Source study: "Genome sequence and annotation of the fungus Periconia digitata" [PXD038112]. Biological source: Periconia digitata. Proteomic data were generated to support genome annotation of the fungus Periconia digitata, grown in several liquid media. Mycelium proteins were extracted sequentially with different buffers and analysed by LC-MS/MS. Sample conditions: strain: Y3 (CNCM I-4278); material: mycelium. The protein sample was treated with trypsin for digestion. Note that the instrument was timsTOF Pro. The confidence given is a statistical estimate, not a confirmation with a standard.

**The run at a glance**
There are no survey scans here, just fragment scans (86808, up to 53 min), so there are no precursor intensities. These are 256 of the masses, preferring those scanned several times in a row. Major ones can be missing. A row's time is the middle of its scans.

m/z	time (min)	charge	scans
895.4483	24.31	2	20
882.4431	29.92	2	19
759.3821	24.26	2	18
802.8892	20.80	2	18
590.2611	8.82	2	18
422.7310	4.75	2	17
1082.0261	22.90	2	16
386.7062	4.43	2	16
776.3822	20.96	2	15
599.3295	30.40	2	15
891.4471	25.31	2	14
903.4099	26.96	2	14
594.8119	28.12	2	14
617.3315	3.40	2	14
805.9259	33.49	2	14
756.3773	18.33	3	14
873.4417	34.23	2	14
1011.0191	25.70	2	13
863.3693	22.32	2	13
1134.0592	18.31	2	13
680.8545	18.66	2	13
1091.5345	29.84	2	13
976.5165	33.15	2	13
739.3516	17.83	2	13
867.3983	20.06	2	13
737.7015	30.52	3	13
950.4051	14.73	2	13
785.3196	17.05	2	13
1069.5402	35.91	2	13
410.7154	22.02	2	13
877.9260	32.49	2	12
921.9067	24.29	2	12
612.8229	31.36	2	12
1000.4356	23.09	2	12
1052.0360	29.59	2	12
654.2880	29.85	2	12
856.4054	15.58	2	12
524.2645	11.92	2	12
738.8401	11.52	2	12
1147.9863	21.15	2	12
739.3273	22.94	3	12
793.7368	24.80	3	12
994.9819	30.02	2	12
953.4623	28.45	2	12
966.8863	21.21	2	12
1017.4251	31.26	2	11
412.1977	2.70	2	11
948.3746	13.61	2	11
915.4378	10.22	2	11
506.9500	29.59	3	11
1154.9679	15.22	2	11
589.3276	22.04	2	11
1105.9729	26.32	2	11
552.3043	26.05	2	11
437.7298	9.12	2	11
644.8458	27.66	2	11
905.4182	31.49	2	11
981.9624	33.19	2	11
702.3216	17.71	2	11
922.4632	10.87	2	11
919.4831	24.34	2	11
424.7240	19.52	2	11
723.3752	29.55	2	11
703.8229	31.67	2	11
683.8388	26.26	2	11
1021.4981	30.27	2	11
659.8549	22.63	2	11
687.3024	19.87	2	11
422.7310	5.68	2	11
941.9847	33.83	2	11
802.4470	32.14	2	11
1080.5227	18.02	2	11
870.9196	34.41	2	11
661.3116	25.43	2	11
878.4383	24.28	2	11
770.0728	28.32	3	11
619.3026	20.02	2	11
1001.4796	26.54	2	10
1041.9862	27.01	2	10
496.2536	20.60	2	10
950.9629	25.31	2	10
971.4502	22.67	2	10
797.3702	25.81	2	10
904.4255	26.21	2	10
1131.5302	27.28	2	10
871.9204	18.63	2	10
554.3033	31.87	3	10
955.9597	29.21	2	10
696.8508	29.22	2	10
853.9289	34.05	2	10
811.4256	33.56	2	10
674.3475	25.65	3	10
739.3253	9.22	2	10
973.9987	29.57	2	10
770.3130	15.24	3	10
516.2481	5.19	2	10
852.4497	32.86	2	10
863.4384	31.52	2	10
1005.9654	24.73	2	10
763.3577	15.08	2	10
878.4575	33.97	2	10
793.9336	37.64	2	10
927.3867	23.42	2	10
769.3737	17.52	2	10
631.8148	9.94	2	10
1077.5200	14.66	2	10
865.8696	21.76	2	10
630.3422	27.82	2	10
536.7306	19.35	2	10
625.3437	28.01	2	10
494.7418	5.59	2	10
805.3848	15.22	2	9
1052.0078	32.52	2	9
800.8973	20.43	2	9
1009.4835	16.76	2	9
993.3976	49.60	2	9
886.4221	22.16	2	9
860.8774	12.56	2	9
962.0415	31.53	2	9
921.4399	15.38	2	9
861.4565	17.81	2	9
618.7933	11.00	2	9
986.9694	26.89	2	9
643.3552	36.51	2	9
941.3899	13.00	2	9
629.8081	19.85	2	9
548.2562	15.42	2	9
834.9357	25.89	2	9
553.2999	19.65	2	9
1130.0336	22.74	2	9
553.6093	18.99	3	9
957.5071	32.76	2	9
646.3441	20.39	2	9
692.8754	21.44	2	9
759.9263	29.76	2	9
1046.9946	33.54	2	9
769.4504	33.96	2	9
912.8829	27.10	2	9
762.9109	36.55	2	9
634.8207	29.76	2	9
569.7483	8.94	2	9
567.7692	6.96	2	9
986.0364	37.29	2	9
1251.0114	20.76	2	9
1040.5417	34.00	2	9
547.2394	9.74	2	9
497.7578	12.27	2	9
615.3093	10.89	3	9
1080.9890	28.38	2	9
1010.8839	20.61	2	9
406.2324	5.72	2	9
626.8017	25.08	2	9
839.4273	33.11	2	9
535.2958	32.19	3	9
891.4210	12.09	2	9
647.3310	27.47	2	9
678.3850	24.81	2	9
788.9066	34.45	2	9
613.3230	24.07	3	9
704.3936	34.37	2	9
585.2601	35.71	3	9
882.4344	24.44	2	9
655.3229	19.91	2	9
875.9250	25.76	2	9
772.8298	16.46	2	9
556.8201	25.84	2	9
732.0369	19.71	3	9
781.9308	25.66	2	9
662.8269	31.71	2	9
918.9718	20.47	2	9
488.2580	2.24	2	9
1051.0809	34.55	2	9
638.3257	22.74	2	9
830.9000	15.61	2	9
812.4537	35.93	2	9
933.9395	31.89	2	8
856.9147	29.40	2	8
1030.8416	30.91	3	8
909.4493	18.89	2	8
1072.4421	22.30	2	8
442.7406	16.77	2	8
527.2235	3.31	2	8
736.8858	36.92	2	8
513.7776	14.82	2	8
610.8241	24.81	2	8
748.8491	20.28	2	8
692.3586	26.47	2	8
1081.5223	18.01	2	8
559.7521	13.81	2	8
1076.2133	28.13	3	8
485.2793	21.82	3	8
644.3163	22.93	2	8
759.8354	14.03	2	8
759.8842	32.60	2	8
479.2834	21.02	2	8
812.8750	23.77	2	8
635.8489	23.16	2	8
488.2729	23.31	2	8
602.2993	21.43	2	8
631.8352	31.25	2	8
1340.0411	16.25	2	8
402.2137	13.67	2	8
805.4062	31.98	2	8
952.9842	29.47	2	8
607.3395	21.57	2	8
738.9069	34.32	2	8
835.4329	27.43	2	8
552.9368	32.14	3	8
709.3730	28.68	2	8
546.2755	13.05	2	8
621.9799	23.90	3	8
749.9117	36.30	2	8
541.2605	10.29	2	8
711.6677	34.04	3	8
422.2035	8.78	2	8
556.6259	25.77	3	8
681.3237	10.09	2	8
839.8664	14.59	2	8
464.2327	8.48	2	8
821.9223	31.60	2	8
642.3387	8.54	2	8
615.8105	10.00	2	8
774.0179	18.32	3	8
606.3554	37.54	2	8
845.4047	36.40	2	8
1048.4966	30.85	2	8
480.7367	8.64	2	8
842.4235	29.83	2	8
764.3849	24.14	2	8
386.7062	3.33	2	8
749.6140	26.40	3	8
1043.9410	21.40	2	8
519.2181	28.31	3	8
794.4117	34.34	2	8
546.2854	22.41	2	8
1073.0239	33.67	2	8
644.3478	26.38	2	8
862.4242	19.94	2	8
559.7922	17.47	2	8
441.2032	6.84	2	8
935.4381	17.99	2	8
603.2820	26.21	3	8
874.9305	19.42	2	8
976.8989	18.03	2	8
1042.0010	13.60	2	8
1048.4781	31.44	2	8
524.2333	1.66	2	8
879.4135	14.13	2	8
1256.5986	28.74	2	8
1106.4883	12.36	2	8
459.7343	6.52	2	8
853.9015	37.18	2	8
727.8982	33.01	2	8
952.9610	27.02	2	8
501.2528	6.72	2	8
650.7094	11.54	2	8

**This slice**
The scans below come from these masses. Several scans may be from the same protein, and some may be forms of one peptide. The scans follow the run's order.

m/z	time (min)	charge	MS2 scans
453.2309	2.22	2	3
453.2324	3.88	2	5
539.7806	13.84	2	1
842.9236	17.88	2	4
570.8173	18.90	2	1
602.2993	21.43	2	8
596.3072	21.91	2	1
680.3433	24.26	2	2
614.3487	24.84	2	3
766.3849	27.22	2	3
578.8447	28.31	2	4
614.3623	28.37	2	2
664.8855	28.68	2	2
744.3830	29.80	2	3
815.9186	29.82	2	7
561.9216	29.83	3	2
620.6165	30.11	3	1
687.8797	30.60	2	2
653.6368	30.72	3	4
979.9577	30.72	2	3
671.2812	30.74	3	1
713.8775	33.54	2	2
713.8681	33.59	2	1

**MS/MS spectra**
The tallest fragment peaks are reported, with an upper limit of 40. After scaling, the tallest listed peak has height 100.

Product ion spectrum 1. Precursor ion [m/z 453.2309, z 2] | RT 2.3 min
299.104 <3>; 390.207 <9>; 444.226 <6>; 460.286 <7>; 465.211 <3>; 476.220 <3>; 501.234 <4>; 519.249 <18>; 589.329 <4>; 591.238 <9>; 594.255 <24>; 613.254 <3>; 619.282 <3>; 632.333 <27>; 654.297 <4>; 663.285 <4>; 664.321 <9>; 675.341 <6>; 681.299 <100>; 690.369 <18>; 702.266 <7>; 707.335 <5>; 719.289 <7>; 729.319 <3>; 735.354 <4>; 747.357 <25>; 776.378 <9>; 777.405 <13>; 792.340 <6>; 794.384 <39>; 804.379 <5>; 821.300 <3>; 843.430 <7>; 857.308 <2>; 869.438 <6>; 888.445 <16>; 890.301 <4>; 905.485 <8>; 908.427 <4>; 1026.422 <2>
Likeliest peptide: QSTEALTR
Assignment confidence: strong
Close rivals: none
Source protein: Uncharacterized protein (PDIGIT_LOCUS10217, A0A9W4UKR6)
Marked peaks:
| m/z | ion |
|---|---|
| 444.226 | prec-H2O^2+ |
| 460.286 | y4 |
| 589.329 | y5 |
| 690.369 | y6 |
| 777.405 | y7 |

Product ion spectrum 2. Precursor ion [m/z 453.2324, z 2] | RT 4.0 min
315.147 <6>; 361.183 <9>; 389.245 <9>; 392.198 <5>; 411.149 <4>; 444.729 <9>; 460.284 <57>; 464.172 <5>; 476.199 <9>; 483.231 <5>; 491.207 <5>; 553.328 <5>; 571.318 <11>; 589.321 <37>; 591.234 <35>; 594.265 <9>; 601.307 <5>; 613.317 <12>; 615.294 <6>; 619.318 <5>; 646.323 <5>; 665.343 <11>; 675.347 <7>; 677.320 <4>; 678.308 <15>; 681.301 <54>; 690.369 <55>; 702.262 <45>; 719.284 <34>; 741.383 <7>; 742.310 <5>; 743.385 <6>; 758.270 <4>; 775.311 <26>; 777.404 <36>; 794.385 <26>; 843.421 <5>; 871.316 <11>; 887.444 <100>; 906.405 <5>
Same precursor as scan 1, but 2 min later. Recurring here: scan 1's y4, y5, y6 and y7.
Likeliest peptide: QSTEALTR
Assignment confidence: strong
Close rivals: none
Source protein: Uncharacterized protein (PDIGIT_LOCUS10217, A0A9W4UKR6)
Marked peaks:
| m/z | ion |
|---|---|
| 389.245 | y3 |
| 460.284 | y4 |
| 571.318 | y5-H2O |
| 589.321 | y5 |
| 690.369 | y6 |
| 777.404 | y7 |

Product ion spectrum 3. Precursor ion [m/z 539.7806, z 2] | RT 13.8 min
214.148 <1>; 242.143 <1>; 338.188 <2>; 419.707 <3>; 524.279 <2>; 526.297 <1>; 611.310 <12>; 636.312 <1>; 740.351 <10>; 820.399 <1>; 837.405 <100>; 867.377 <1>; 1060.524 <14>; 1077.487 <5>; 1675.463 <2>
Likeliest peptide: QIPESSVYR
Assignment confidence: very strong
Close rivals: none
Source protein: Uncharacterized protein (PDIGIT_LOCUS10217, A0A9W4UKR6)
Marked peaks:
| m/z | ion |
|---|---|
| 524.279 | y4 |
| 611.310 | y5 |
| 740.351 | y6 |
| 837.405 | y7 |

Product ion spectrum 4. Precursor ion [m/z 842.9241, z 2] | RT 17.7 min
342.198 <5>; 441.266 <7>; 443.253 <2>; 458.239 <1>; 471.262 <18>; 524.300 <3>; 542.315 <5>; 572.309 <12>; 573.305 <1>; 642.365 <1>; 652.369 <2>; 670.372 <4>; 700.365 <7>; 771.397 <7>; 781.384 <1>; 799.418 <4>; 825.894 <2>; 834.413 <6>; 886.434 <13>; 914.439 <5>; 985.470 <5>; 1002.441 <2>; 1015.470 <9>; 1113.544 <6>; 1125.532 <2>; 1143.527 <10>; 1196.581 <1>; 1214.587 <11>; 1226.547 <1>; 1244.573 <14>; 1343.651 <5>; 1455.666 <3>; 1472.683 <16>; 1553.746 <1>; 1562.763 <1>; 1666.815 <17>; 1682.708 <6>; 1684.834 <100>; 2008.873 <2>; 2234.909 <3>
Likeliest peptide: LVEVTQEDAQTPGAAR
Assignment confidence: very strong
Close rivals: none
Source protein: Enoyl-CoA hydratase (PDIGIT_LOCUS11922, A0A9W4UR17)
Marked peaks:
| m/z | ion |
|---|---|
| 342.198 | b3 |
| 441.266 | b4 |
| 471.262 | y5 |
| 524.300 | b5-H2O |
| 542.315 | b5 |
| 572.309 | y6 |
| 652.369 | b6-H2O |
| 670.372 | b6 |
| 700.365 | y7 |
| 771.397 | y8 |
| 799.418 | b7 |
| 834.413 | prec-NH3^2+ |
| 886.434 | y9 |
| 914.439 | b8 |
| 985.470 | b9 |
| 1015.470 | y10 |
| 1113.544 | b10 |
| 1125.532 | y11-H2O |
| 1143.527 | y11 |
| 1196.581 | b11-H2O |
| 1214.587 | b11 |
| 1226.547 | y12-H2O |
| 1244.573 | y12 |
| 1343.651 | y13 |
| 1455.666 | y14-NH3 |
| 1472.683 | y14 |
| 1553.746 | y15-H2O |
| 1684.834 | prec |

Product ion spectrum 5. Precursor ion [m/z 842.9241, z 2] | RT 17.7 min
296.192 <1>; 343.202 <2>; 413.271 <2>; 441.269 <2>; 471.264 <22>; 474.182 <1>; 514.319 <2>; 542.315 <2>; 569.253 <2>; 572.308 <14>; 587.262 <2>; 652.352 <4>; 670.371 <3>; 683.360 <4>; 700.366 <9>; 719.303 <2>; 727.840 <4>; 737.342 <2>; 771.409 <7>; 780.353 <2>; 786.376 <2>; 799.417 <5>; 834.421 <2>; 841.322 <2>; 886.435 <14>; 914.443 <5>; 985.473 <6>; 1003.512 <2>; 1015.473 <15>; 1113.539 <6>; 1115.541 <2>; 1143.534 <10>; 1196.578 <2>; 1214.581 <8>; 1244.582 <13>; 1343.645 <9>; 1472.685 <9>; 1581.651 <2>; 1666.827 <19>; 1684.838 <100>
The same precursor as scan 4 and at about the same time. Recurring here: that scan's y7, y8, y9, y10, y11, y12, y13 and y14.
Likeliest peptide: LVEVTQEDAQTPGAAR
Assignment confidence: very strong
Close rivals: none
Source protein: Enoyl-CoA hydratase (PDIGIT_LOCUS11922, A0A9W4UR17)
Marked peaks:
| m/z | ion |
|---|---|
| 413.271 | a4 |
| 441.269 | b4 |
| 471.264 | y5 |
| 474.182 | int(TQED) |
| 514.319 | a5 |
| 542.315 | b5 |
| 572.308 | y6 |
| 652.352 | b6-H2O |
| 670.371 | b6 |
| 700.366 | y7 |
| 727.840 | y14-H2O^2+ |
| 771.409 | y8 |
| 786.376 | y15^2+ |
| 799.417 | b7 |
| 834.421 | prec-NH3^2+ |
| 886.435 | y9 |
| 914.443 | b8 |
| 985.473 | b9 |
| 1015.473 | y10 |
| 1113.539 | b10 |
| 1143.534 | y11 |
| 1196.578 | b11-H2O |
| 1214.581 | b11 |
| 1244.582 | y12 |
| 1343.645 | y13 |
| 1472.685 | y14 |
| 1684.838 | prec |

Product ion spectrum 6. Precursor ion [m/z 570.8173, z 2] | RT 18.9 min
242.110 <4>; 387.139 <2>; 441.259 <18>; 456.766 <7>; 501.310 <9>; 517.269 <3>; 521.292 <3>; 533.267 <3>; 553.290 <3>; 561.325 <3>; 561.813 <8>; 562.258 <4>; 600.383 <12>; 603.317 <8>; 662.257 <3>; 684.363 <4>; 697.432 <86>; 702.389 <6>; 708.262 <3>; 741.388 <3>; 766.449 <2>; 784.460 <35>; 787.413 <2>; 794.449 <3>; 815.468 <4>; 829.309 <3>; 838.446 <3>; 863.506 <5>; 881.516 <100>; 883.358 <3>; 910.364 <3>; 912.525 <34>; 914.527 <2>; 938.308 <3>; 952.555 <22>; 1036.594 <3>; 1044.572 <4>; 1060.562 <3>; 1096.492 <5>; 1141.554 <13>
Likeliest peptide: STAPSPVLNVR
Assignment confidence: very strong
Close rivals: none
Source protein: Enoyl-CoA hydratase (PDIGIT_LOCUS11922, A0A9W4UR17)
Marked peaks:
| m/z | ion |
|---|---|
| 242.110 | b3-H2O |
| 441.259 | y8^2+ |
| 501.310 | y4 |
| 561.813 | prec-H2O^2+ |
| 600.383 | y5 |
| 697.432 | y6 |
| 766.449 | y7-H2O |
| 784.460 | y7 |
| 863.506 | y8-H2O |
| 881.516 | y8 |
| 952.555 | y9 |
| 1036.594 | y10-NH3 |

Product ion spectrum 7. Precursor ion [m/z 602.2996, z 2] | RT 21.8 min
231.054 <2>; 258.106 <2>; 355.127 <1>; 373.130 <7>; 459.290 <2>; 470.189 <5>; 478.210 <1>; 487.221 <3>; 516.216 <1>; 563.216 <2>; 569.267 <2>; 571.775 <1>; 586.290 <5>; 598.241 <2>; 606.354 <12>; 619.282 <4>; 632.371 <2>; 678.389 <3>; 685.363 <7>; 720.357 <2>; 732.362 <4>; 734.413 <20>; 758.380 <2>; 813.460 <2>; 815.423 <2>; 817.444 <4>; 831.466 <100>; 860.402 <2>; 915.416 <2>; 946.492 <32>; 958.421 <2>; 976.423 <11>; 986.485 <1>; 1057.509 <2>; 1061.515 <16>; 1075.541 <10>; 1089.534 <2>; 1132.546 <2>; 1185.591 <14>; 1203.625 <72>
Likeliest peptide: AADDPGAFNVVK
Assignment confidence: very strong
Close rivals: none
Source protein: Uncharacterized protein (PDIGIT_LOCUS10217, A0A9W4UKR6)
Marked peaks:
| m/z | ion |
|---|---|
| 258.106 | b3 |
| 355.127 | b4-H2O |
| 373.130 | b4 |
| 459.290 | y4 |
| 470.189 | b5 |
| 586.290 | int(PGAFNV) |
| 598.241 | b7 |
| 606.354 | y5 |
| 734.413 | y7 |
| 831.466 | y8 |
| 946.492 | y9 |
| 958.421 | b10 |
| 1061.515 | y10 |
| 1132.546 | y11 |

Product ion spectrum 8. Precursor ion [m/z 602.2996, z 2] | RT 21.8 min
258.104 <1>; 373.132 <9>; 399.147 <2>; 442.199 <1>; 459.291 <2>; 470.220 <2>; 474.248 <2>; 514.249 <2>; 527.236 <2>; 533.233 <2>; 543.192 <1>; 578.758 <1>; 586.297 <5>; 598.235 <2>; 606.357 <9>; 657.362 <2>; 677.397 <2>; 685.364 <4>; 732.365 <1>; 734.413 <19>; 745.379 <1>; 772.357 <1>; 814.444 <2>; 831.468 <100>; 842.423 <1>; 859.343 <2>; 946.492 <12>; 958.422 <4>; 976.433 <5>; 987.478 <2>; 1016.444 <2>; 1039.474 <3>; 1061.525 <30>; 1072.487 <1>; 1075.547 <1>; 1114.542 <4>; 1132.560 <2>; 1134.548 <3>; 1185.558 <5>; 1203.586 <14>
The same precursor as scan 7 and at about the same time. Recurring here: that scan's b10, y4, y5, y7, y8, y9, y10 and y11.
Likeliest peptide: AADDPGAFNVVK
Assignment confidence: very strong
Close rivals: none
Source protein: Uncharacterized protein (PDIGIT_LOCUS10217, A0A9W4UKR6)
Marked peaks:
| m/z | ion |
|---|---|
| 258.104 | b3 |
| 373.132 | b4 |
| 399.147 | int(ADDP) |
| 459.291 | y4 |
| 586.297 | int(PGAFNV) |
| 598.235 | b7 |
| 606.357 | y5 |
| 677.397 | y6 |
| 734.413 | y7 |
| 814.444 | y8-NH3 |
| 831.468 | y8 |
| 859.343 | b9 |
| 946.492 | y9 |
| 958.422 | b10 |
| 1039.474 | b11-H2O |
| 1061.525 | y10 |
| 1114.542 | y11-H2O |
| 1132.560 | y11 |
| 1203.586 | prec |

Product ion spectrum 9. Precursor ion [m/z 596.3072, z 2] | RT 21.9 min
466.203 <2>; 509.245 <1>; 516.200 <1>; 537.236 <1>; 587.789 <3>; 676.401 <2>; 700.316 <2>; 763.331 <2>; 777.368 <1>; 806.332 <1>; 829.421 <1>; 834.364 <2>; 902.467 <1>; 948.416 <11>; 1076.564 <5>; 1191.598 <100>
Likeliest peptide: DRDEALVAFR
Assignment confidence: strong
Close rivals: none
Source protein: Enoyl-CoA hydratase (PDIGIT_LOCUS11922, A0A9W4UR17)
Marked peaks:
| m/z | ion |
|---|---|
| 509.245 | b9^2+ |
| 516.200 | b4 |
| 587.789 | prec-NH3^2+ |
| 676.401 | y6 |
| 700.316 | b6 |
| 902.467 | y8-H2O |
| 1076.564 | y9 |
| 1191.598 | prec |

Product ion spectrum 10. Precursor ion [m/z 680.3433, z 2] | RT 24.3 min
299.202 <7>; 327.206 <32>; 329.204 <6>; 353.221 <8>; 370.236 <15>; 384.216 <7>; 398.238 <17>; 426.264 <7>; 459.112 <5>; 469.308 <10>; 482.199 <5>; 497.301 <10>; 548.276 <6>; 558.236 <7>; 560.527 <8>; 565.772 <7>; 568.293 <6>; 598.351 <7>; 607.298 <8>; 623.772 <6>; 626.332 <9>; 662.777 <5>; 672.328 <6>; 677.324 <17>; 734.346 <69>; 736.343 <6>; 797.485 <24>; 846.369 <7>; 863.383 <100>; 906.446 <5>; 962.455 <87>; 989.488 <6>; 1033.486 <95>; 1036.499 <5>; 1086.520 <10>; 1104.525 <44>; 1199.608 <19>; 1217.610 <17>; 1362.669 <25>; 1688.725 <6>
Likeliest peptide: AALAAVEGC[+57.0215]ALGEK
Assignment confidence: very strong
Close rivals: none
Source protein: Enoyl-CoA hydratase (PDIGIT_LOCUS11922, A0A9W4UR17)
Marked peaks:
| m/z | ion |
|---|---|
| 327.206 | b4 |
| 398.238 | b5 |
| 469.308 | a6 |
| 497.301 | b6 |
| 677.324 | y6 |
| 734.346 | y7 |
| 846.369 | y8-NH3 |
| 863.383 | y8 |
| 962.455 | y9 |
| 1033.486 | y10 |
| 1086.520 | y11-H2O |
| 1104.525 | y11 |
| 1199.608 | y12-H2O |
| 1217.610 | y12 |

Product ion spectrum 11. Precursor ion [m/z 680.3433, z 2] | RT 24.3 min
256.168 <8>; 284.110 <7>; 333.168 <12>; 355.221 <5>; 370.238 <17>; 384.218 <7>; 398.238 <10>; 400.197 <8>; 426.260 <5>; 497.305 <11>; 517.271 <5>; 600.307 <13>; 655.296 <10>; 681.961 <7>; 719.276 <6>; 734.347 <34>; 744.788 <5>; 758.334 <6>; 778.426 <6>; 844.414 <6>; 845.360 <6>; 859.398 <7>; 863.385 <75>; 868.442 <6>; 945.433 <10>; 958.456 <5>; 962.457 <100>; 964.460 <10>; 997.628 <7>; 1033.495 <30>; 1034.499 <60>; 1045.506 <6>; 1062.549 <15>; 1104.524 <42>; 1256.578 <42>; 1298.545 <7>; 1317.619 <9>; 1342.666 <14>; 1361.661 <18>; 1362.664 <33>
Same precursor as scan 10 and at about the same time. The peaks in common include that scan's b5, b6, y7, y8, y9, y10 and y11.
Likeliest peptide: AALAAVEGC[+57.0215]ALGEK
Assignment confidence: strong
Close rivals: none
Source protein: Enoyl-CoA hydratase (PDIGIT_LOCUS11922, A0A9W4UR17)
Marked peaks:
| m/z | ion |
|---|---|
| 256.168 | b3 |
| 398.238 | b5 |
| 497.305 | b6 |
| 600.307 | y12-H2O^2+ |
| 734.347 | y7 |
| 863.385 | y8 |
| 945.433 | y9-NH3 |
| 962.457 | y9 |
| 1033.495 | y10 |
| 1104.524 | y11 |

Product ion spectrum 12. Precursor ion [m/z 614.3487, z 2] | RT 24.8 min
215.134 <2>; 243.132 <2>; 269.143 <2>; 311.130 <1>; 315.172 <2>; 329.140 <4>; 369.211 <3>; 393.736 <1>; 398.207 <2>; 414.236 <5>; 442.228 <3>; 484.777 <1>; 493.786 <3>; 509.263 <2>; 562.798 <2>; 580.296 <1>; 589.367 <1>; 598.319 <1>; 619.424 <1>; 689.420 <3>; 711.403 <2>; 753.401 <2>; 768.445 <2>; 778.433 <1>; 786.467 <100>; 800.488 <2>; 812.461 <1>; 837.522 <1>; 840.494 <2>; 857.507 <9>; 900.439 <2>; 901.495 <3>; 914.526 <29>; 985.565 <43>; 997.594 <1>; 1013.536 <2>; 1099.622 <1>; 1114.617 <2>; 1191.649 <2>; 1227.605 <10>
Likeliest peptide: LEAGAPTGLTGLK
Assignment confidence: very strong
Close rivals: none
Source protein: Uncharacterized protein (PDIGIT_LOCUS10217, A0A9W4UKR6)
Marked peaks:
| m/z | ion |
|---|---|
| 243.132 | b2 |
| 369.211 | int(PTGL) |
| 393.736 | y8^2+ |
| 414.236 | a5 |
| 442.228 | b5 |
| 484.777 | y11-NH3^2+ |
| 689.420 | y7 |
| 786.467 | y8 |
| 840.494 | y9-NH3 |
| 857.507 | y9 |
| 914.526 | y10 |
| 985.565 | y11 |
| 1114.617 | y12 |

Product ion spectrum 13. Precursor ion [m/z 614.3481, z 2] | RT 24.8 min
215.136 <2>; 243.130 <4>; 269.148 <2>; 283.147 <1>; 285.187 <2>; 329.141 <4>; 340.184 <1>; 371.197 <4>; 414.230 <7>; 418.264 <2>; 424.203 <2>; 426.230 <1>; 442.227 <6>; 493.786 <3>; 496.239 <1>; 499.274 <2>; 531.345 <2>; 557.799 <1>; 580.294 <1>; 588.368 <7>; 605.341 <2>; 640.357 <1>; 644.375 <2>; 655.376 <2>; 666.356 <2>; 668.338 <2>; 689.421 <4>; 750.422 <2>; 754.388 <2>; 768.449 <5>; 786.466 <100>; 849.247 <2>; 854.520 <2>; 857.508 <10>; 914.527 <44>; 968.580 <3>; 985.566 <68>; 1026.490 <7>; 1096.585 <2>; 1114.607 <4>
The same precursor as scan 12 and at about the same time. Recurring here: that scan's b2, b5, y7, y8, y9, y10, y11 and y12.
Likeliest peptide: LEAGAPTGLTGLK
Assignment confidence: very strong
Close rivals: none
Source protein: Uncharacterized protein (PDIGIT_LOCUS10217, A0A9W4UKR6)
Marked peaks:
| m/z | ion |
|---|---|
| 215.136 | a2 |
| 243.130 | b2 |
| 371.197 | b4 |
| 414.230 | a5 |
| 418.264 | y4 |
| 442.227 | b5 |
| 531.345 | y5 |
| 557.799 | y12^2+ |
| 588.368 | y6 |
| 605.341 | prec-H2O^2+ |
| 689.421 | y7 |
| 768.449 | y8-H2O |
| 786.466 | y8 |
| 857.508 | y9 |
| 914.527 | y10 |
| 985.566 | y11 |
| 1096.585 | y12-H2O |
| 1114.607 | y12 |

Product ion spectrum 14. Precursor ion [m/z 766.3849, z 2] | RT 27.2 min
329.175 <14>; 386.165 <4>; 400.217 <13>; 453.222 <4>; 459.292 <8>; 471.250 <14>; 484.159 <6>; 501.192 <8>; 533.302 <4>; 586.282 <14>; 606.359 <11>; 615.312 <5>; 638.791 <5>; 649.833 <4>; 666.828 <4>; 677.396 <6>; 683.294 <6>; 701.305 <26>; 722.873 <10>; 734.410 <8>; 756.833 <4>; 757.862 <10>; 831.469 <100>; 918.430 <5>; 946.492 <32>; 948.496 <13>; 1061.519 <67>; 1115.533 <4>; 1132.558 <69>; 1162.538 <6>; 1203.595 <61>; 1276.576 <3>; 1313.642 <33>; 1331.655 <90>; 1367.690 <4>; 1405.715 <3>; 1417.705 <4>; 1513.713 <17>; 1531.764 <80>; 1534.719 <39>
Against scan 7, this peptide measures about 328.17 Da heavier. Recurring here: scan 7's y4, y5, y7, y8, y9, y10 and y11. Moved by the same mass: that scan's b3 to 586.282 (b6 here), b4 to 701.305 (b7 here).
Likeliest peptide: SLQAADDPGAFNVVK
Assignment confidence: very strong
Close rivals: none
Source protein: Uncharacterized protein (PDIGIT_LOCUS10217, A0A9W4UKR6)
Marked peaks:
| m/z | ion |
|---|---|
| 386.165 | int(QAAD) |
| 400.217 | b4 |
| 459.292 | y4 |
| 471.250 | b5 |
| 586.282 | b6 |
| 606.359 | y5 |
| 677.396 | y6 |
| 683.294 | b7-H2O |
| 701.305 | b7 |
| 722.873 | y14^2+ |
| 734.410 | y7 |
| 831.469 | y8 |
| 946.492 | y9 |
| 1061.519 | y10 |
| 1115.533 | y11-NH3 |
| 1132.558 | y11 |
| 1203.595 | y12 |
| 1313.642 | y13-H2O |
| 1331.655 | y13 |
| 1531.764 | prec |

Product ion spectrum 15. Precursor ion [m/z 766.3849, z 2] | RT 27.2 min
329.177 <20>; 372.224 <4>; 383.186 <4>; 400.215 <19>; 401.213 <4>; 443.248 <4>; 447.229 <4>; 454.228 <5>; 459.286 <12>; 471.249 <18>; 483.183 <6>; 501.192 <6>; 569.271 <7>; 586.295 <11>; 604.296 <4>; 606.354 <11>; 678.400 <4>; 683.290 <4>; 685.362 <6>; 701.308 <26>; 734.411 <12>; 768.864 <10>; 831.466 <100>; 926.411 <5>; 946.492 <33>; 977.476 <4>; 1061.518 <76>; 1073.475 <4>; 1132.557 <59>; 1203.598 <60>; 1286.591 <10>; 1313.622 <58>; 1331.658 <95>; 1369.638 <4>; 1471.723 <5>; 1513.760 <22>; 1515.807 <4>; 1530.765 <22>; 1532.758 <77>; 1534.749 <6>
Same precursor as scan 14 and at about the same time. Recurring here: scan 14's y5, y7, y8, y9, y10, y11, y12 and y13.
Likeliest peptide: SLQAADDPGAFNVVK
Assignment confidence: very strong
Close rivals: none
Source protein: Uncharacterized protein (PDIGIT_LOCUS10217, A0A9W4UKR6)
Marked peaks:
| m/z | ion |
|---|---|
| 329.177 | b3 |
| 372.224 | a4 |
| 383.186 | b4-NH3 |
| 400.215 | b4 |
| 454.228 | b5-NH3 |
| 459.286 | y4 |
| 471.249 | b5 |
| 586.295 | int(PGAFNV) |
| 606.354 | y5 |
| 683.290 | b7-H2O |
| 701.308 | b7 |
| 734.411 | y7 |
| 831.466 | y8 |
| 926.411 | b10 |
| 946.492 | y9 |
| 1061.518 | y10 |
| 1073.475 | b11 |
| 1132.557 | y11 |
| 1203.598 | y12 |
| 1286.591 | b13 |
| 1313.622 | y13-H2O |
| 1331.658 | y13 |

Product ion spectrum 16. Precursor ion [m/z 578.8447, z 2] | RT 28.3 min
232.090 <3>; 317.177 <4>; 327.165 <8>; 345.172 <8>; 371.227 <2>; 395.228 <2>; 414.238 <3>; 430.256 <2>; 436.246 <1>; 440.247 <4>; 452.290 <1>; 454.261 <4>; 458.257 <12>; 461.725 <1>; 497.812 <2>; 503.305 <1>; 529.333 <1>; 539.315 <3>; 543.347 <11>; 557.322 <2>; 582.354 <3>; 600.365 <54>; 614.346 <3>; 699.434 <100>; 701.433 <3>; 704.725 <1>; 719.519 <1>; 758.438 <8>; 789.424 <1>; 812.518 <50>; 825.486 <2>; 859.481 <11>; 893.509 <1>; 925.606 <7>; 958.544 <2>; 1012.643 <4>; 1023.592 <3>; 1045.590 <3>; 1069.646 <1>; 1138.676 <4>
Likeliest peptide: SGSLIVGPSIVK
Assignment confidence: very strong
Close rivals: none
Source protein: Uncharacterized protein (PDIGIT_LOCUS10217, A0A9W4UKR6)
Marked peaks:
| m/z | ion |
|---|---|
| 232.090 | b3 |
| 317.177 | a4 |
| 327.165 | b4-H2O |
| 345.172 | b4 |
| 371.227 | int(GSLI) |
| 440.247 | b5-H2O |
| 458.257 | b5 |
| 497.812 | y10-H2O^2+ |
| 529.333 | a6 |
| 539.315 | b6-H2O |
| 543.347 | y5 |
| 557.322 | b6 |
| 582.354 | y6-H2O |
| 600.365 | y6 |
| 614.346 | b7 |
| 699.434 | y7 |
| 812.518 | y8 |
| 893.509 | b10-H2O |
| 925.606 | y9 |
| 1012.643 | y10 |
| 1069.646 | y11 |

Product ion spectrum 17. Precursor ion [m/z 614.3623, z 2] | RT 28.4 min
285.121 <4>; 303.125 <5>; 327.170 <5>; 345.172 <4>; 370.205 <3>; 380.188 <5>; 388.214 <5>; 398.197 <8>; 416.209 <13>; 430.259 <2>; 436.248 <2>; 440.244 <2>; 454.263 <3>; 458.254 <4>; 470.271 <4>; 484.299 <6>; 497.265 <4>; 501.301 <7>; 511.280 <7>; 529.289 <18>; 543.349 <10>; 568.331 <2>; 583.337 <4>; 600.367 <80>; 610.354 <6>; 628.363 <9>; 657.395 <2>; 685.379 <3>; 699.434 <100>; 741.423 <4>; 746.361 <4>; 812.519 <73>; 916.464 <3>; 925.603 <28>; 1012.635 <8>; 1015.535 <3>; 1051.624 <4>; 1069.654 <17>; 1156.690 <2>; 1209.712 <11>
Relative to scan 16, the neutral mass is about 71.04 Da heavier. The peaks in common include scan 16's y5, y6, y7, y8, y9, y10 and y11. Moved by the same mass: scan 16's b3 to 303.125 (b4 here), b4 to 416.209 (b5 here), b5 to 529.289 (b6 here), b6 to 628.363 (b7 here), b7 to 685.379 (b8 here).
Likeliest peptide: ASGSLIVGPSIVK
Assignment confidence: very strong
Close rivals: none
Source protein: Uncharacterized protein (PDIGIT_LOCUS10217, A0A9W4UKR6)
Marked peaks:
| m/z | ion |
|---|---|
| 285.121 | b4-H2O |
| 303.125 | b4 |
| 345.172 | int(SGSL) |
| 388.214 | a5 |
| 398.197 | b5-H2O |
| 416.209 | b5 |
| 501.301 | a6 |
| 511.280 | b6-H2O |
| 529.289 | b6 |
| 543.349 | y5 |
| 583.337 | y6-NH3 |
| 600.367 | y6 |
| 610.354 | b7-H2O |
| 628.363 | b7 |
| 685.379 | b8 |
| 699.434 | y7 |
| 812.519 | y8 |
| 925.603 | y9 |
| 1012.635 | y10 |
| 1069.654 | y11 |
| 1156.690 | y12 |

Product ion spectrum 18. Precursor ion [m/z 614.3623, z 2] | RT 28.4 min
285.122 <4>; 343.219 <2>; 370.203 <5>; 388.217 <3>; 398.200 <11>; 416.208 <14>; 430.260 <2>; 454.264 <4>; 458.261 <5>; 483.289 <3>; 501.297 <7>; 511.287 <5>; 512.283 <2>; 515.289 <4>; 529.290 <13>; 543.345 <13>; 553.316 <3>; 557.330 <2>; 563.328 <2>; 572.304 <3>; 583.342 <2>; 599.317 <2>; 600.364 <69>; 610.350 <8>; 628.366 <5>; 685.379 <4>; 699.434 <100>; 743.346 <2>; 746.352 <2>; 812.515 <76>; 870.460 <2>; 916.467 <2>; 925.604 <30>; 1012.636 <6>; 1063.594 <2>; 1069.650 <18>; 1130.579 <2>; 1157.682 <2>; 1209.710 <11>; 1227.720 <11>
The same precursor as scan 17 and at about the same time. Recurring here: that scan's b8, y5, y6, y7, y8, y9, y10 and y11.
Likeliest peptide: ASGSLIVGPSIVK
Assignment confidence: very strong
Close rivals: none
Source protein: Uncharacterized protein (PDIGIT_LOCUS10217, A0A9W4UKR6)
Marked peaks:
| m/z | ion |
|---|---|
| 388.217 | a5 |
| 398.200 | b5-H2O |
| 416.208 | b5 |
| 501.297 | a6 |
| 511.287 | b6-H2O |
| 529.290 | b6 |
| 543.345 | y5 |
| 583.342 | y6-NH3 |
| 600.364 | y6 |
| 610.350 | b7-H2O |
| 628.366 | b7 |
| 685.379 | b8 |
| 699.434 | y7 |
| 812.515 | y8 |
| 925.604 | y9 |
| 1012.636 | y10 |
| 1063.594 | b12-H2O |
| 1069.650 | y11 |
| 1227.720 | prec |

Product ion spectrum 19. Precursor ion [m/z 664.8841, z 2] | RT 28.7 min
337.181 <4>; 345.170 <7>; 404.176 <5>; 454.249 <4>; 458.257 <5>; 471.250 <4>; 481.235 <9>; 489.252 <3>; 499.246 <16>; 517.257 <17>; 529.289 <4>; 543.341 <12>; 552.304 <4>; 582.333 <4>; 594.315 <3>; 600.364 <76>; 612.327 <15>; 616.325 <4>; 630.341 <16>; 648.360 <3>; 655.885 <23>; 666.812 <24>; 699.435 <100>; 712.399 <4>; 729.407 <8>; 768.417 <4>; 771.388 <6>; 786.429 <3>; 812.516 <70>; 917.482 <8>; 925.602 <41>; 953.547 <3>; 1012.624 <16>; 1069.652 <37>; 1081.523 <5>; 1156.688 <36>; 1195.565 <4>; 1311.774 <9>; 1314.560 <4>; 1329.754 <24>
Against scan 17, the neutral mass is about 101.04 Da heavier. Recurring here: that scan's y5, y6, y7, y8, y9, y10, y11 and y12. Moved by the same mass: that scan's b4 to 404.176 (b5 here), b5 to 517.257 (b6 here), b6 to 630.341 (b7 here), b7 to 729.407 (b8 here), b8 to 786.429 (b9 here).
Likeliest peptide: TASGSLIVGPSIVK
Assignment confidence: very strong
Close rivals: none
Source protein: Uncharacterized protein (PDIGIT_LOCUS10217, A0A9W4UKR6)
Marked peaks:
| m/z | ion |
|---|---|
| 404.176 | b5 |
| 499.246 | b6-H2O |
| 517.257 | b6 |
| 543.341 | y5 |
| 600.364 | y6 |
| 612.327 | b7-H2O |
| 630.341 | b7 |
| 655.885 | prec-H2O^2+ |
| 699.435 | y7 |
| 729.407 | b8 |
| 768.417 | b9-H2O |
| 786.429 | b9 |
| 812.516 | y8 |
| 925.602 | y9 |
| 1012.624 | y10 |
| 1069.652 | y11 |
| 1156.688 | y12 |

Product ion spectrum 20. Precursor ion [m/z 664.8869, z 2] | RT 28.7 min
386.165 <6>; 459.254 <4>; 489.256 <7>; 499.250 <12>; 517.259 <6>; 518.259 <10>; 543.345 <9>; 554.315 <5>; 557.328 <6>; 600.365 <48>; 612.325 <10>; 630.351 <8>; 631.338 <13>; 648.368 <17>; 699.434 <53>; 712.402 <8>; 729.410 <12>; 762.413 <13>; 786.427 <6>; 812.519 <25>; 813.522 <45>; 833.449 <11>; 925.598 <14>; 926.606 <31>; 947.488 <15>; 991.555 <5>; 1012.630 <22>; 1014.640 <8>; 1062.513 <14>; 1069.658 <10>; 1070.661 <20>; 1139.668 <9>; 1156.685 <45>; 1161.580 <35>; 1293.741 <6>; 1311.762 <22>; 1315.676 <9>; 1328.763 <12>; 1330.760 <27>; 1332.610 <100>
Same precursor as scan 19 and at about the same time. The peaks in common include that scan's y5, y6, y7, y8, y9, y10, y11 and y12.
Likeliest peptide: TASGSLIVGPSIVK
Assignment confidence: very strong
Close rivals: none
Source protein: Uncharacterized protein (PDIGIT_LOCUS10217, A0A9W4UKR6)
Marked peaks:
| m/z | ion |
|---|---|
| 386.165 | b5-H2O |
| 499.250 | b6-H2O |
| 517.259 | b6 |
| 543.345 | y5 |
| 600.365 | y6 |
| 612.325 | b7-H2O |
| 630.351 | b7 |
| 699.434 | y7 |
| 729.410 | b8 |
| 786.427 | b9 |
| 812.519 | y8 |
| 925.598 | y9 |
| 1012.630 | y10 |
| 1069.658 | y11 |
| 1139.668 | y12-NH3 |
| 1156.685 | y12 |
| 1328.763 | prec |

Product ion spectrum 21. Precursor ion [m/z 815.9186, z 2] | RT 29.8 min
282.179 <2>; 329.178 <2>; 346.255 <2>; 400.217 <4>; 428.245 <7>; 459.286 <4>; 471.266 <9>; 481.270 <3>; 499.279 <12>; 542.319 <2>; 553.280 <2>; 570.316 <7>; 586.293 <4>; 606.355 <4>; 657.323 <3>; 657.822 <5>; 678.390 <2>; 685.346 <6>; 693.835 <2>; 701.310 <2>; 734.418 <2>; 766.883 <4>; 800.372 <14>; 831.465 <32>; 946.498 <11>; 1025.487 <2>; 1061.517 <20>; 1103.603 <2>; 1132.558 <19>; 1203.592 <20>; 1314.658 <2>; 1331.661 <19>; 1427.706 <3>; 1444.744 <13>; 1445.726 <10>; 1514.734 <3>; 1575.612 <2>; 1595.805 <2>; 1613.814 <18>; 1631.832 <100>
Against scan 14, this peptide measures about 99.07 Da heavier. The peaks in common include that scan's y5, y7, y8, y9, y10, y11, y12 and y13. Moved by the same mass: that scan's b4 to 499.279 (b5 here), b5 to 570.316 (b6 here), b6 to 685.346 (b7 here), b7 to 800.372 (b8 here).
Likeliest peptide: VSLQAADDPGAFNVVK
Assignment confidence: very strong
Close rivals: none
Source protein: Uncharacterized protein (PDIGIT_LOCUS10217, A0A9W4UKR6)
Marked peaks:
| m/z | ion |
|---|---|
| 282.179 | b3-H2O |
| 329.178 | int(SLQ) |
| 400.217 | int(SLQA) |
| 428.245 | b4 |
| 459.286 | y4 |
| 481.270 | b5-H2O |
| 499.279 | b5 |
| 570.316 | b6 |
| 586.293 | int(PGAFNV) |
| 606.355 | y5 |
| 657.323 | y13-H2O^2+ |
| 657.822 | y13-NH3^2+ |
| 685.346 | b7 |
| 734.418 | y7 |
| 800.372 | b8 |
| 831.465 | y8 |
| 946.498 | y9 |
| 1025.487 | b11 |
| 1061.517 | y10 |
| 1132.558 | y11 |
| 1203.592 | y12 |
| 1314.658 | y13-NH3 |
| 1331.661 | y13 |
| 1427.706 | y14-NH3 |
| 1444.744 | y14 |
| 1514.734 | y15-NH3 |

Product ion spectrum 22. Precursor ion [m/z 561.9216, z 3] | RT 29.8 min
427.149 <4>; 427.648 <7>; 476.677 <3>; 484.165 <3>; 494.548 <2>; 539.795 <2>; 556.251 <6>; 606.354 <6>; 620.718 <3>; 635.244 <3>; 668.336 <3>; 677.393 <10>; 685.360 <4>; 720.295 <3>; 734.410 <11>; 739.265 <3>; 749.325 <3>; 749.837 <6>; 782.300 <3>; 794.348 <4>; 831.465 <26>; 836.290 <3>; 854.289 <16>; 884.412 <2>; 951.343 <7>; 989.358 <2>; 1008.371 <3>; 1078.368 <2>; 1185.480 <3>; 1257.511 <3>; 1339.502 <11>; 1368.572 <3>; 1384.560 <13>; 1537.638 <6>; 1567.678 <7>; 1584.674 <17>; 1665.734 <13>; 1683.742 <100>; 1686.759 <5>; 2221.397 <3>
Against scan 21, the neutral mass is about 52.92 Da heavier. Recurring here: that scan's y5, y7 and y8. Moved by the same mass: scan 21's y13 to 1384.560.
Likeliest peptide: VSLQAADDPGAFNVVK, carrying an iron(III) ion in place of three protons (+52.911 Da) at an undetermined site
Assignment confidence: strong
Close rivals: none
Source protein: Uncharacterized protein (PDIGIT_LOCUS10217, A0A9W4UKR6)
Marked peaks:
| m/z | ion |
|---|---|
| 606.354 | y5 |
| 677.393 | y6 |
| 734.410 | y7 |
| 749.325 | y14^2+ |
| 831.465 | y8 |
| 1339.502 | b13 |
| 1384.560 | y13 |
| 1537.638 | b15 |
| 1584.674 | y15 |
| 1683.742 | prec |

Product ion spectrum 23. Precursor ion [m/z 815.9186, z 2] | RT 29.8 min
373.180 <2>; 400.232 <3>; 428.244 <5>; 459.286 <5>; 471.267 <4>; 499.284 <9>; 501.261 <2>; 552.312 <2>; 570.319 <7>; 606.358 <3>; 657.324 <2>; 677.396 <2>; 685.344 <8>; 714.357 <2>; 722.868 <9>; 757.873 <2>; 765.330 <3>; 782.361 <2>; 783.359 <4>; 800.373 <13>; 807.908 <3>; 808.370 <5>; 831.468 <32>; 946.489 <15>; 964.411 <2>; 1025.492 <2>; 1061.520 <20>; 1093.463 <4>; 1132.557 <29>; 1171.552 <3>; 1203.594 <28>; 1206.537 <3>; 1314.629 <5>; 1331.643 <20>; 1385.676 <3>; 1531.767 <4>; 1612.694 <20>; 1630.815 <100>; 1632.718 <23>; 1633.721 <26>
The same precursor as scan 21 and at about the same time. The peaks in common include scan 21's y4, y5, y8, y9, y10, y11, y12 and y13.
Likeliest peptide: VSLQAADDPGAFNVVK
Assignment confidence: very strong
Close rivals: none
Source protein: Uncharacterized protein (PDIGIT_LOCUS10217, A0A9W4UKR6)
Marked peaks:
| m/z | ion |
|---|---|
| 428.244 | b4 |
| 459.286 | y4 |
| 499.284 | b5 |
| 552.312 | b6-H2O |
| 570.319 | b6 |
| 606.358 | y5 |
| 657.324 | y13-H2O^2+ |
| 677.396 | y6 |
| 685.344 | b7 |
| 714.357 | y14-NH3^2+ |
| 722.868 | y14^2+ |
| 757.873 | y15-NH3^2+ |
| 782.361 | b8-H2O |
| 783.359 | b8-NH3 |
| 800.373 | b8 |
| 831.468 | y8 |
| 946.489 | y9 |
| 1025.492 | b11 |
| 1061.520 | y10 |
| 1132.557 | y11 |
| 1203.594 | y12 |
| 1314.629 | y13-NH3 |
| 1331.643 | y13 |
| 1385.676 | b14 |
| 1531.767 | y15 |

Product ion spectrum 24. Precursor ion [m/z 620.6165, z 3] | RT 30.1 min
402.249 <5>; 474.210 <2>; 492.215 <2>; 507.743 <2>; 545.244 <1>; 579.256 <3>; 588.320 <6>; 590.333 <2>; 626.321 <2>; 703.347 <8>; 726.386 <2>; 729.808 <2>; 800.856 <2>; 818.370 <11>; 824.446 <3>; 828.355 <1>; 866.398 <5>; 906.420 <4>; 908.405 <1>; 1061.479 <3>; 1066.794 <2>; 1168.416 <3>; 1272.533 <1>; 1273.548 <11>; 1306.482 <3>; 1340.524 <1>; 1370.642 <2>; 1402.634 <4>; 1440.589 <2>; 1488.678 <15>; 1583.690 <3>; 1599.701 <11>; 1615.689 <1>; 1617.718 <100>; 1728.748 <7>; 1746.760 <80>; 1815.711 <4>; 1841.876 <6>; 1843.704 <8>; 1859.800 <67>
Likeliest peptide: IEESKPDGWDDWLNR
Assignment confidence: very strong
Close rivals: none
Source protein: Uncharacterized protein (PDIGIT_LOCUS10217, A0A9W4UKR6)
Marked peaks:
| m/z | ion |
|---|---|
| 402.249 | y3 |
| 579.256 | b10^2+ |
| 588.320 | y4 |
| 703.347 | y5 |
| 729.808 | b12^2+ |
| 800.856 | y13-NH3^2+ |
| 818.370 | y6 |
| 1061.479 | y8 |
| 1272.533 | b11 |
| 1273.548 | y10 |
| 1440.589 | b12-H2O |
| 1488.678 | y12 |
| 1599.701 | y13-H2O |
| 1617.718 | y13 |
| 1728.748 | y14-H2O |
| 1746.760 | y14 |

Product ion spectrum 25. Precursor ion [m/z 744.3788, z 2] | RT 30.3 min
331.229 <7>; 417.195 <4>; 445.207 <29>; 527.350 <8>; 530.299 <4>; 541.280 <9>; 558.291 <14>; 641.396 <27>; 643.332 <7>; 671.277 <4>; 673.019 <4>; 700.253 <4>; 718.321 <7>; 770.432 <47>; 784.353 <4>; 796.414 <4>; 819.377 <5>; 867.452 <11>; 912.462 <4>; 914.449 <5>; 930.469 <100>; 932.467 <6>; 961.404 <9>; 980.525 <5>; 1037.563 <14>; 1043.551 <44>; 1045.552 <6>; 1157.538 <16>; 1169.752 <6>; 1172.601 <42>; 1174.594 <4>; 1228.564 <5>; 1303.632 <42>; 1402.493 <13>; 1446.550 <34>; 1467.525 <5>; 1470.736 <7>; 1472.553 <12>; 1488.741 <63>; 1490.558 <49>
Likeliest peptide: LAMEIC[+57.0215]EGGPVAIK
Assignment confidence: very strong
Close rivals: none
Source protein: Enoyl-CoA hydratase (PDIGIT_LOCUS11922, A0A9W4UR17)
Marked peaks:
| m/z | ion |
|---|---|
| 331.229 | y3 |
| 445.207 | b4 |
| 527.350 | y5 |
| 530.299 | a5 |
| 558.291 | b5 |
| 641.396 | y7 |
| 718.321 | b6 |
| 770.432 | y8 |
| 912.462 | y9-H2O |
| 930.469 | y9 |
| 961.404 | b9 |
| 1043.551 | y10 |
| 1157.538 | b11 |
| 1172.601 | y11 |
| 1228.564 | b12 |
| 1303.632 | y12 |

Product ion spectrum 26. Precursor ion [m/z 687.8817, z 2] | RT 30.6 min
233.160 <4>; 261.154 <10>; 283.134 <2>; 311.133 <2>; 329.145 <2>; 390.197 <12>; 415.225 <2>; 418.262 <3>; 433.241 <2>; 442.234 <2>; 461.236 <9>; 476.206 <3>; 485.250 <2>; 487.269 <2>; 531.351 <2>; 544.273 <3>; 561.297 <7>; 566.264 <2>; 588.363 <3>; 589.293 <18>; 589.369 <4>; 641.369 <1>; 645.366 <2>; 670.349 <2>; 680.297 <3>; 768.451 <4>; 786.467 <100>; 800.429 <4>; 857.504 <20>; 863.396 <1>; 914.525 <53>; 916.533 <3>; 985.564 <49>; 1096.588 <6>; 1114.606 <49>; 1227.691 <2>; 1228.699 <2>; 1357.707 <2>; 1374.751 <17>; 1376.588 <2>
Relative to scan 12, this peptide measures about 147.07 Da heavier. Shared peaks include scan 12's y8, y9, y10, y11 and y12. Moved by the same mass: scan 12's b2 to 390.197 (b3 here), b5 to 589.293 (b6 here).
Likeliest peptide: FLEAGAPTGLTGLK
Assignment confidence: very strong
Close rivals: none
Source protein: Uncharacterized protein (PDIGIT_LOCUS10217, A0A9W4UKR6)
Marked peaks:
| m/z | ion |
|---|---|
| 233.160 | a2 |
| 261.154 | b2 |
| 329.145 | int(EAGA) |
| 390.197 | b3 |
| 418.262 | y4 |
| 433.241 | a4 |
| 461.236 | b4 |
| 531.351 | y5 |
| 561.297 | a6 |
| 588.363 | y6 |
| 589.293 | b6 |
| 768.451 | y8-H2O |
| 786.467 | y8 |
| 857.504 | y9 |
| 914.525 | y10 |
| 985.564 | y11 |
| 1096.588 | y12-H2O |
| 1114.606 | y12 |
| 1227.691 | y13 |
| 1228.699 | y13 13C |
| 1374.751 | prec |

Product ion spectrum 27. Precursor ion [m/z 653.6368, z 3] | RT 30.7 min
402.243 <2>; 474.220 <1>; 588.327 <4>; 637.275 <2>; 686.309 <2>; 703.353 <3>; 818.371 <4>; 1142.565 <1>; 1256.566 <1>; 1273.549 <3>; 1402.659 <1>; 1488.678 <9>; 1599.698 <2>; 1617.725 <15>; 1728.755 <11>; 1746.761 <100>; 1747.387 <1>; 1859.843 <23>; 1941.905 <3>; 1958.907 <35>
Compared with scan 24, the neutral mass is about 99.06 Da heavier. Recurring here: that scan's y3, y4, y5, y6, y10, y12, y13 and y14.
Likeliest peptide: VIEESKPDGWDDWLNR
Assignment confidence: very strong
Close rivals: none
Source protein: Uncharacterized protein (PDIGIT_LOCUS10217, A0A9W4UKR6)
Marked peaks:
| m/z | ion |
|---|---|
| 402.243 | y3 |
| 474.220 | int(EESK) |
| 588.327 | y4 |
| 637.275 | y10^2+ |
| 686.309 | b12^2+ |
| 703.353 | y5 |
| 818.371 | y6 |
| 1256.566 | b11 |
| 1273.549 | y10 |
| 1488.678 | y12 |
| 1599.698 | y13-H2O |
| 1617.725 | y13 |
| 1728.755 | y14-H2O |
| 1746.761 | y14 |
| 1859.843 | y15 |
| 1958.907 | prec |

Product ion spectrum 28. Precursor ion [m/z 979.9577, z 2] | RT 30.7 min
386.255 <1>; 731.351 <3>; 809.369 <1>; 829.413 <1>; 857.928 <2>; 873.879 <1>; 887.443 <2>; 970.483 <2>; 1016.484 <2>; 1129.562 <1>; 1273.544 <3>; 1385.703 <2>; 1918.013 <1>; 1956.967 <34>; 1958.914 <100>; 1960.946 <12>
Likeliest peptide: VIEESKPDGWDDWLNR
Assignment confidence: weak
Close rivals: none
Source protein: Uncharacterized protein (PDIGIT_LOCUS10217, A0A9W4UKR6), if the peptide is right
Marked peaks:
| m/z | ion |
|---|---|
| 809.369 | y13^2+ |
| 873.879 | y14^2+ |
| 1273.544 | y10 |
| 1958.914 | prec |

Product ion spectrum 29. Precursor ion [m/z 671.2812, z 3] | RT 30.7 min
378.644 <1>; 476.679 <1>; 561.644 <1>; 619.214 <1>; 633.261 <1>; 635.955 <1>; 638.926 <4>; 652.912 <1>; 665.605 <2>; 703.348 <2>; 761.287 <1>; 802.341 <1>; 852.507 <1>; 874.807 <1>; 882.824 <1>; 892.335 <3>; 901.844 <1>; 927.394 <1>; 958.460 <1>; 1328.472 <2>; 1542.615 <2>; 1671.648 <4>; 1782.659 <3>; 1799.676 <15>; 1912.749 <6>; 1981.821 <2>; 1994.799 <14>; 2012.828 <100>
Likeliest peptide: VIEESKPDGWDDWLNR with an iron(III) ion in place of three protons (+52.911 Da); the site is not settled
Assignment confidence: weak
Close rivals: none
Source protein: Uncharacterized protein (PDIGIT_LOCUS10217, A0A9W4UKR6), if the peptide is right
Marked peaks:
| m/z | ion |
|---|---|
| 665.605 | prec-NH3^3+ |
| 703.348 | y5 |
| 1782.659 | y14-NH3 |
| 1799.676 | y14 |
| 1912.749 | y15 |

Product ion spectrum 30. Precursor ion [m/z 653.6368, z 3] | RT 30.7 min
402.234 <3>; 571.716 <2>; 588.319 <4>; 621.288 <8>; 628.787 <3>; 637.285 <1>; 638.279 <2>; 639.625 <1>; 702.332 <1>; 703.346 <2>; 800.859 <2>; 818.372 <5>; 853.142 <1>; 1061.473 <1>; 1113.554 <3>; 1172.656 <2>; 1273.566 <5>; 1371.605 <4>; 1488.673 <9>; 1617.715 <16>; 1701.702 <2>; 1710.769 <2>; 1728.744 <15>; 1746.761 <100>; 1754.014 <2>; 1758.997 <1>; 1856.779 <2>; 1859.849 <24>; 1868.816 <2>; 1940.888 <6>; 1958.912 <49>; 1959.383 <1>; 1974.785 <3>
Same precursor as scan 27 and at about the same time. The peaks in common include that scan's y5, y6, y10, y10^2+, y12, y13, y14 and y15.
Likeliest peptide: VIEESKPDGWDDWLNR
Assignment confidence: very strong
Close rivals: none
Source protein: Uncharacterized protein (PDIGIT_LOCUS10217, A0A9W4UKR6)
Marked peaks:
| m/z | ion |
|---|---|
| 588.319 | y4 |
| 628.787 | b11^2+ |
| 637.285 | y10^2+ |
| 703.346 | y5 |
| 800.859 | y13-NH3^2+ |
| 818.372 | y6 |
| 1061.473 | y8 |
| 1273.566 | y10 |
| 1371.605 | b12 |
| 1488.673 | y12 |
| 1617.715 | y13 |
| 1728.744 | y14-H2O |
| 1746.761 | y14 |
| 1859.849 | y15 |
| 1958.912 | prec |

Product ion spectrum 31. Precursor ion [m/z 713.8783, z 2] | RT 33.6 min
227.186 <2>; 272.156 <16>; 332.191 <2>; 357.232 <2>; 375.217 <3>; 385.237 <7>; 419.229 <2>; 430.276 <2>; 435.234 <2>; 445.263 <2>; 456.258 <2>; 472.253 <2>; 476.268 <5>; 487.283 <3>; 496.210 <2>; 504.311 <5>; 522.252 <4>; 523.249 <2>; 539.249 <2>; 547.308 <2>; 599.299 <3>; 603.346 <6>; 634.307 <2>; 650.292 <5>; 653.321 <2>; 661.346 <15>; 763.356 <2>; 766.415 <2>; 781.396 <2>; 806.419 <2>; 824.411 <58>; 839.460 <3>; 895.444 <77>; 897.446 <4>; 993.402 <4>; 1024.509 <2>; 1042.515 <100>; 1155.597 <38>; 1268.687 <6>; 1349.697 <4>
Likeliest peptide: SALLFAYNATLDK
Assignment confidence: very strong
Close rivals: none
Source protein: Uncharacterized protein (PDIGIT_LOCUS10217, A0A9W4UKR6)
Marked peaks:
| m/z | ion |
|---|---|
| 272.156 | b3 |
| 375.217 | y3 |
| 385.237 | b4 |
| 476.268 | y4 |
| 547.308 | y5 |
| 603.346 | b6 |
| 661.346 | y6 |
| 766.415 | b7 |
| 824.411 | y7 |
| 895.444 | y8 |
| 1024.509 | y9-H2O |
| 1042.515 | y9 |
| 1155.597 | y10 |
| 1268.687 | y11 |

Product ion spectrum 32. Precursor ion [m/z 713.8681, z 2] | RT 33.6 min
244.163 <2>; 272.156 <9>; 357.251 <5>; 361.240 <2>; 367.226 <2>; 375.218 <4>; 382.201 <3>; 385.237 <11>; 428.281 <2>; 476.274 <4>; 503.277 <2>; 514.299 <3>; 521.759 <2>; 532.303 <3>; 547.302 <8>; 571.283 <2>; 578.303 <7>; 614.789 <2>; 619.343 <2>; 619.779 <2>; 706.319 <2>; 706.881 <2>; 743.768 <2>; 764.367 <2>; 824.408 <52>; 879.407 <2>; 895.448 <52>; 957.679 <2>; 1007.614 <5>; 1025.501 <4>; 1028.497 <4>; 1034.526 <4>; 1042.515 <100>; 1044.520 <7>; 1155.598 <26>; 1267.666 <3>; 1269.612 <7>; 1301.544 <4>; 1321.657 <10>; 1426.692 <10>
The same precursor as scan 31 and at about the same time. The peaks in common include that scan's b4, y3, y4, y5, y7, y8, y9 and y10.
Likeliest peptide: SALLFAYNATLDK
Assignment confidence: strong
Close rivals: none
Source protein: Uncharacterized protein (PDIGIT_LOCUS10217, A0A9W4UKR6)
Marked peaks:
| m/z | ion |
|---|---|
| 244.163 | a3 |
| 272.156 | b3 |
| 367.226 | b4-H2O |
| 375.218 | y3 |
| 385.237 | b4 |
| 476.274 | y4 |
| 514.299 | b5-H2O |
| 521.759 | y9^2+ |
| 532.303 | b5 |
| 547.302 | y5 |
| 578.303 | y10^2+ |
| 824.408 | y7 |
| 895.448 | y8 |
| 1025.501 | y9-NH3 |
| 1034.526 | b10-H2O |
| 1042.515 | y9 |
| 1155.598 | y10 |

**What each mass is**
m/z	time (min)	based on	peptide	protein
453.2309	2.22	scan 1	QSTEALTR	Uncharacterized protein (A0A9W4UKR6)
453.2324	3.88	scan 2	QSTEALTR	Uncharacterized protein (A0A9W4UKR6)
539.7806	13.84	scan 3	QIPESSVYR	Uncharacterized protein (A0A9W4UKR6)
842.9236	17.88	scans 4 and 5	LVEVTQEDAQTPGAAR	Enoyl-CoA hydratase (A0A9W4UR17)
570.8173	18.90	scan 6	STAPSPVLNVR	Enoyl-CoA hydratase (A0A9W4UR17)
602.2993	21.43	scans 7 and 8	AADDPGAFNVVK	Uncharacterized protein (A0A9W4UKR6)
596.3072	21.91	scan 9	DRDEALVAFR	Enoyl-CoA hydratase (A0A9W4UR17)
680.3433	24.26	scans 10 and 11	AALAAVEGC[+57.0215]ALGEK	Enoyl-CoA hydratase (A0A9W4UR17)
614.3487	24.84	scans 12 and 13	LEAGAPTGLTGLK	Uncharacterized protein (A0A9W4UKR6)
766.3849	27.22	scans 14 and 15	SLQAADDPGAFNVVK	Uncharacterized protein (A0A9W4UKR6)
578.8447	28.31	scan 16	SGSLIVGPSIVK	Uncharacterized protein (A0A9W4UKR6)
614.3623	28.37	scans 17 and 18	ASGSLIVGPSIVK	Uncharacterized protein (A0A9W4UKR6)
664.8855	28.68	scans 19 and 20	TASGSLIVGPSIVK	Uncharacterized protein (A0A9W4UKR6)
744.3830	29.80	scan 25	LAMEIC[+57.0215]EGGPVAIK	Enoyl-CoA hydratase (A0A9W4UR17)
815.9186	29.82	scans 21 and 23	VSLQAADDPGAFNVVK	Uncharacterized protein (A0A9W4UKR6)
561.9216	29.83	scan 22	VSLQAADDPGAFNVVK + an iron(III) ion in place of three protons (+52.911 Da) (site open)	Uncharacterized protein (A0A9W4UKR6)
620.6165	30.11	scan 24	IEESKPDGWDDWLNR	Uncharacterized protein (A0A9W4UKR6)
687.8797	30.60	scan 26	FLEAGAPTGLTGLK	Uncharacterized protein (A0A9W4UKR6)
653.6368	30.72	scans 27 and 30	VIEESKPDGWDDWLNR	Uncharacterized protein (A0A9W4UKR6)
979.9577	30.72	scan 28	VIEESKPDGWDDWLNR (uncertain)	Uncharacterized protein (A0A9W4UKR6), if the peptide is right
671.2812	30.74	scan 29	VIEESKPDGWDDWLNR + an iron(III) ion in place of three protons (+52.911 Da) (site open) (only a guess)	Uncharacterized protein (A0A9W4UKR6), if the peptide is right
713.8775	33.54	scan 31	SALLFAYNATLDK	Uncharacterized protein (A0A9W4UKR6)
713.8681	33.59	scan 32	SALLFAYNATLDK	Uncharacterized protein (A0A9W4UKR6)

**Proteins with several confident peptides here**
- Scans 1, 2, 3, 7, 8, 12, 13, 14, 15, 16, 17, 18, 19, 20, 21, 22, 23, 24, 26, 27, 30, 31 and 32: 13 peptides of Uncharacterized protein (PDIGIT_LOCUS10217, A0A9W4UKR6). These scans cover residues 17-30, 37-49, 52-68 and 73-118 of its 243 residues. Scans 28 and 29 may belong here too.
- Scans 4, 5, 6, 9, 10, 11 and 25: 5 peptides of Enoyl-CoA hydratase (PDIGIT_LOCUS11922, A0A9W4UR17). These scans cover residues 22-32, 213-228, 238-265 and 279-288 of its 298 residues.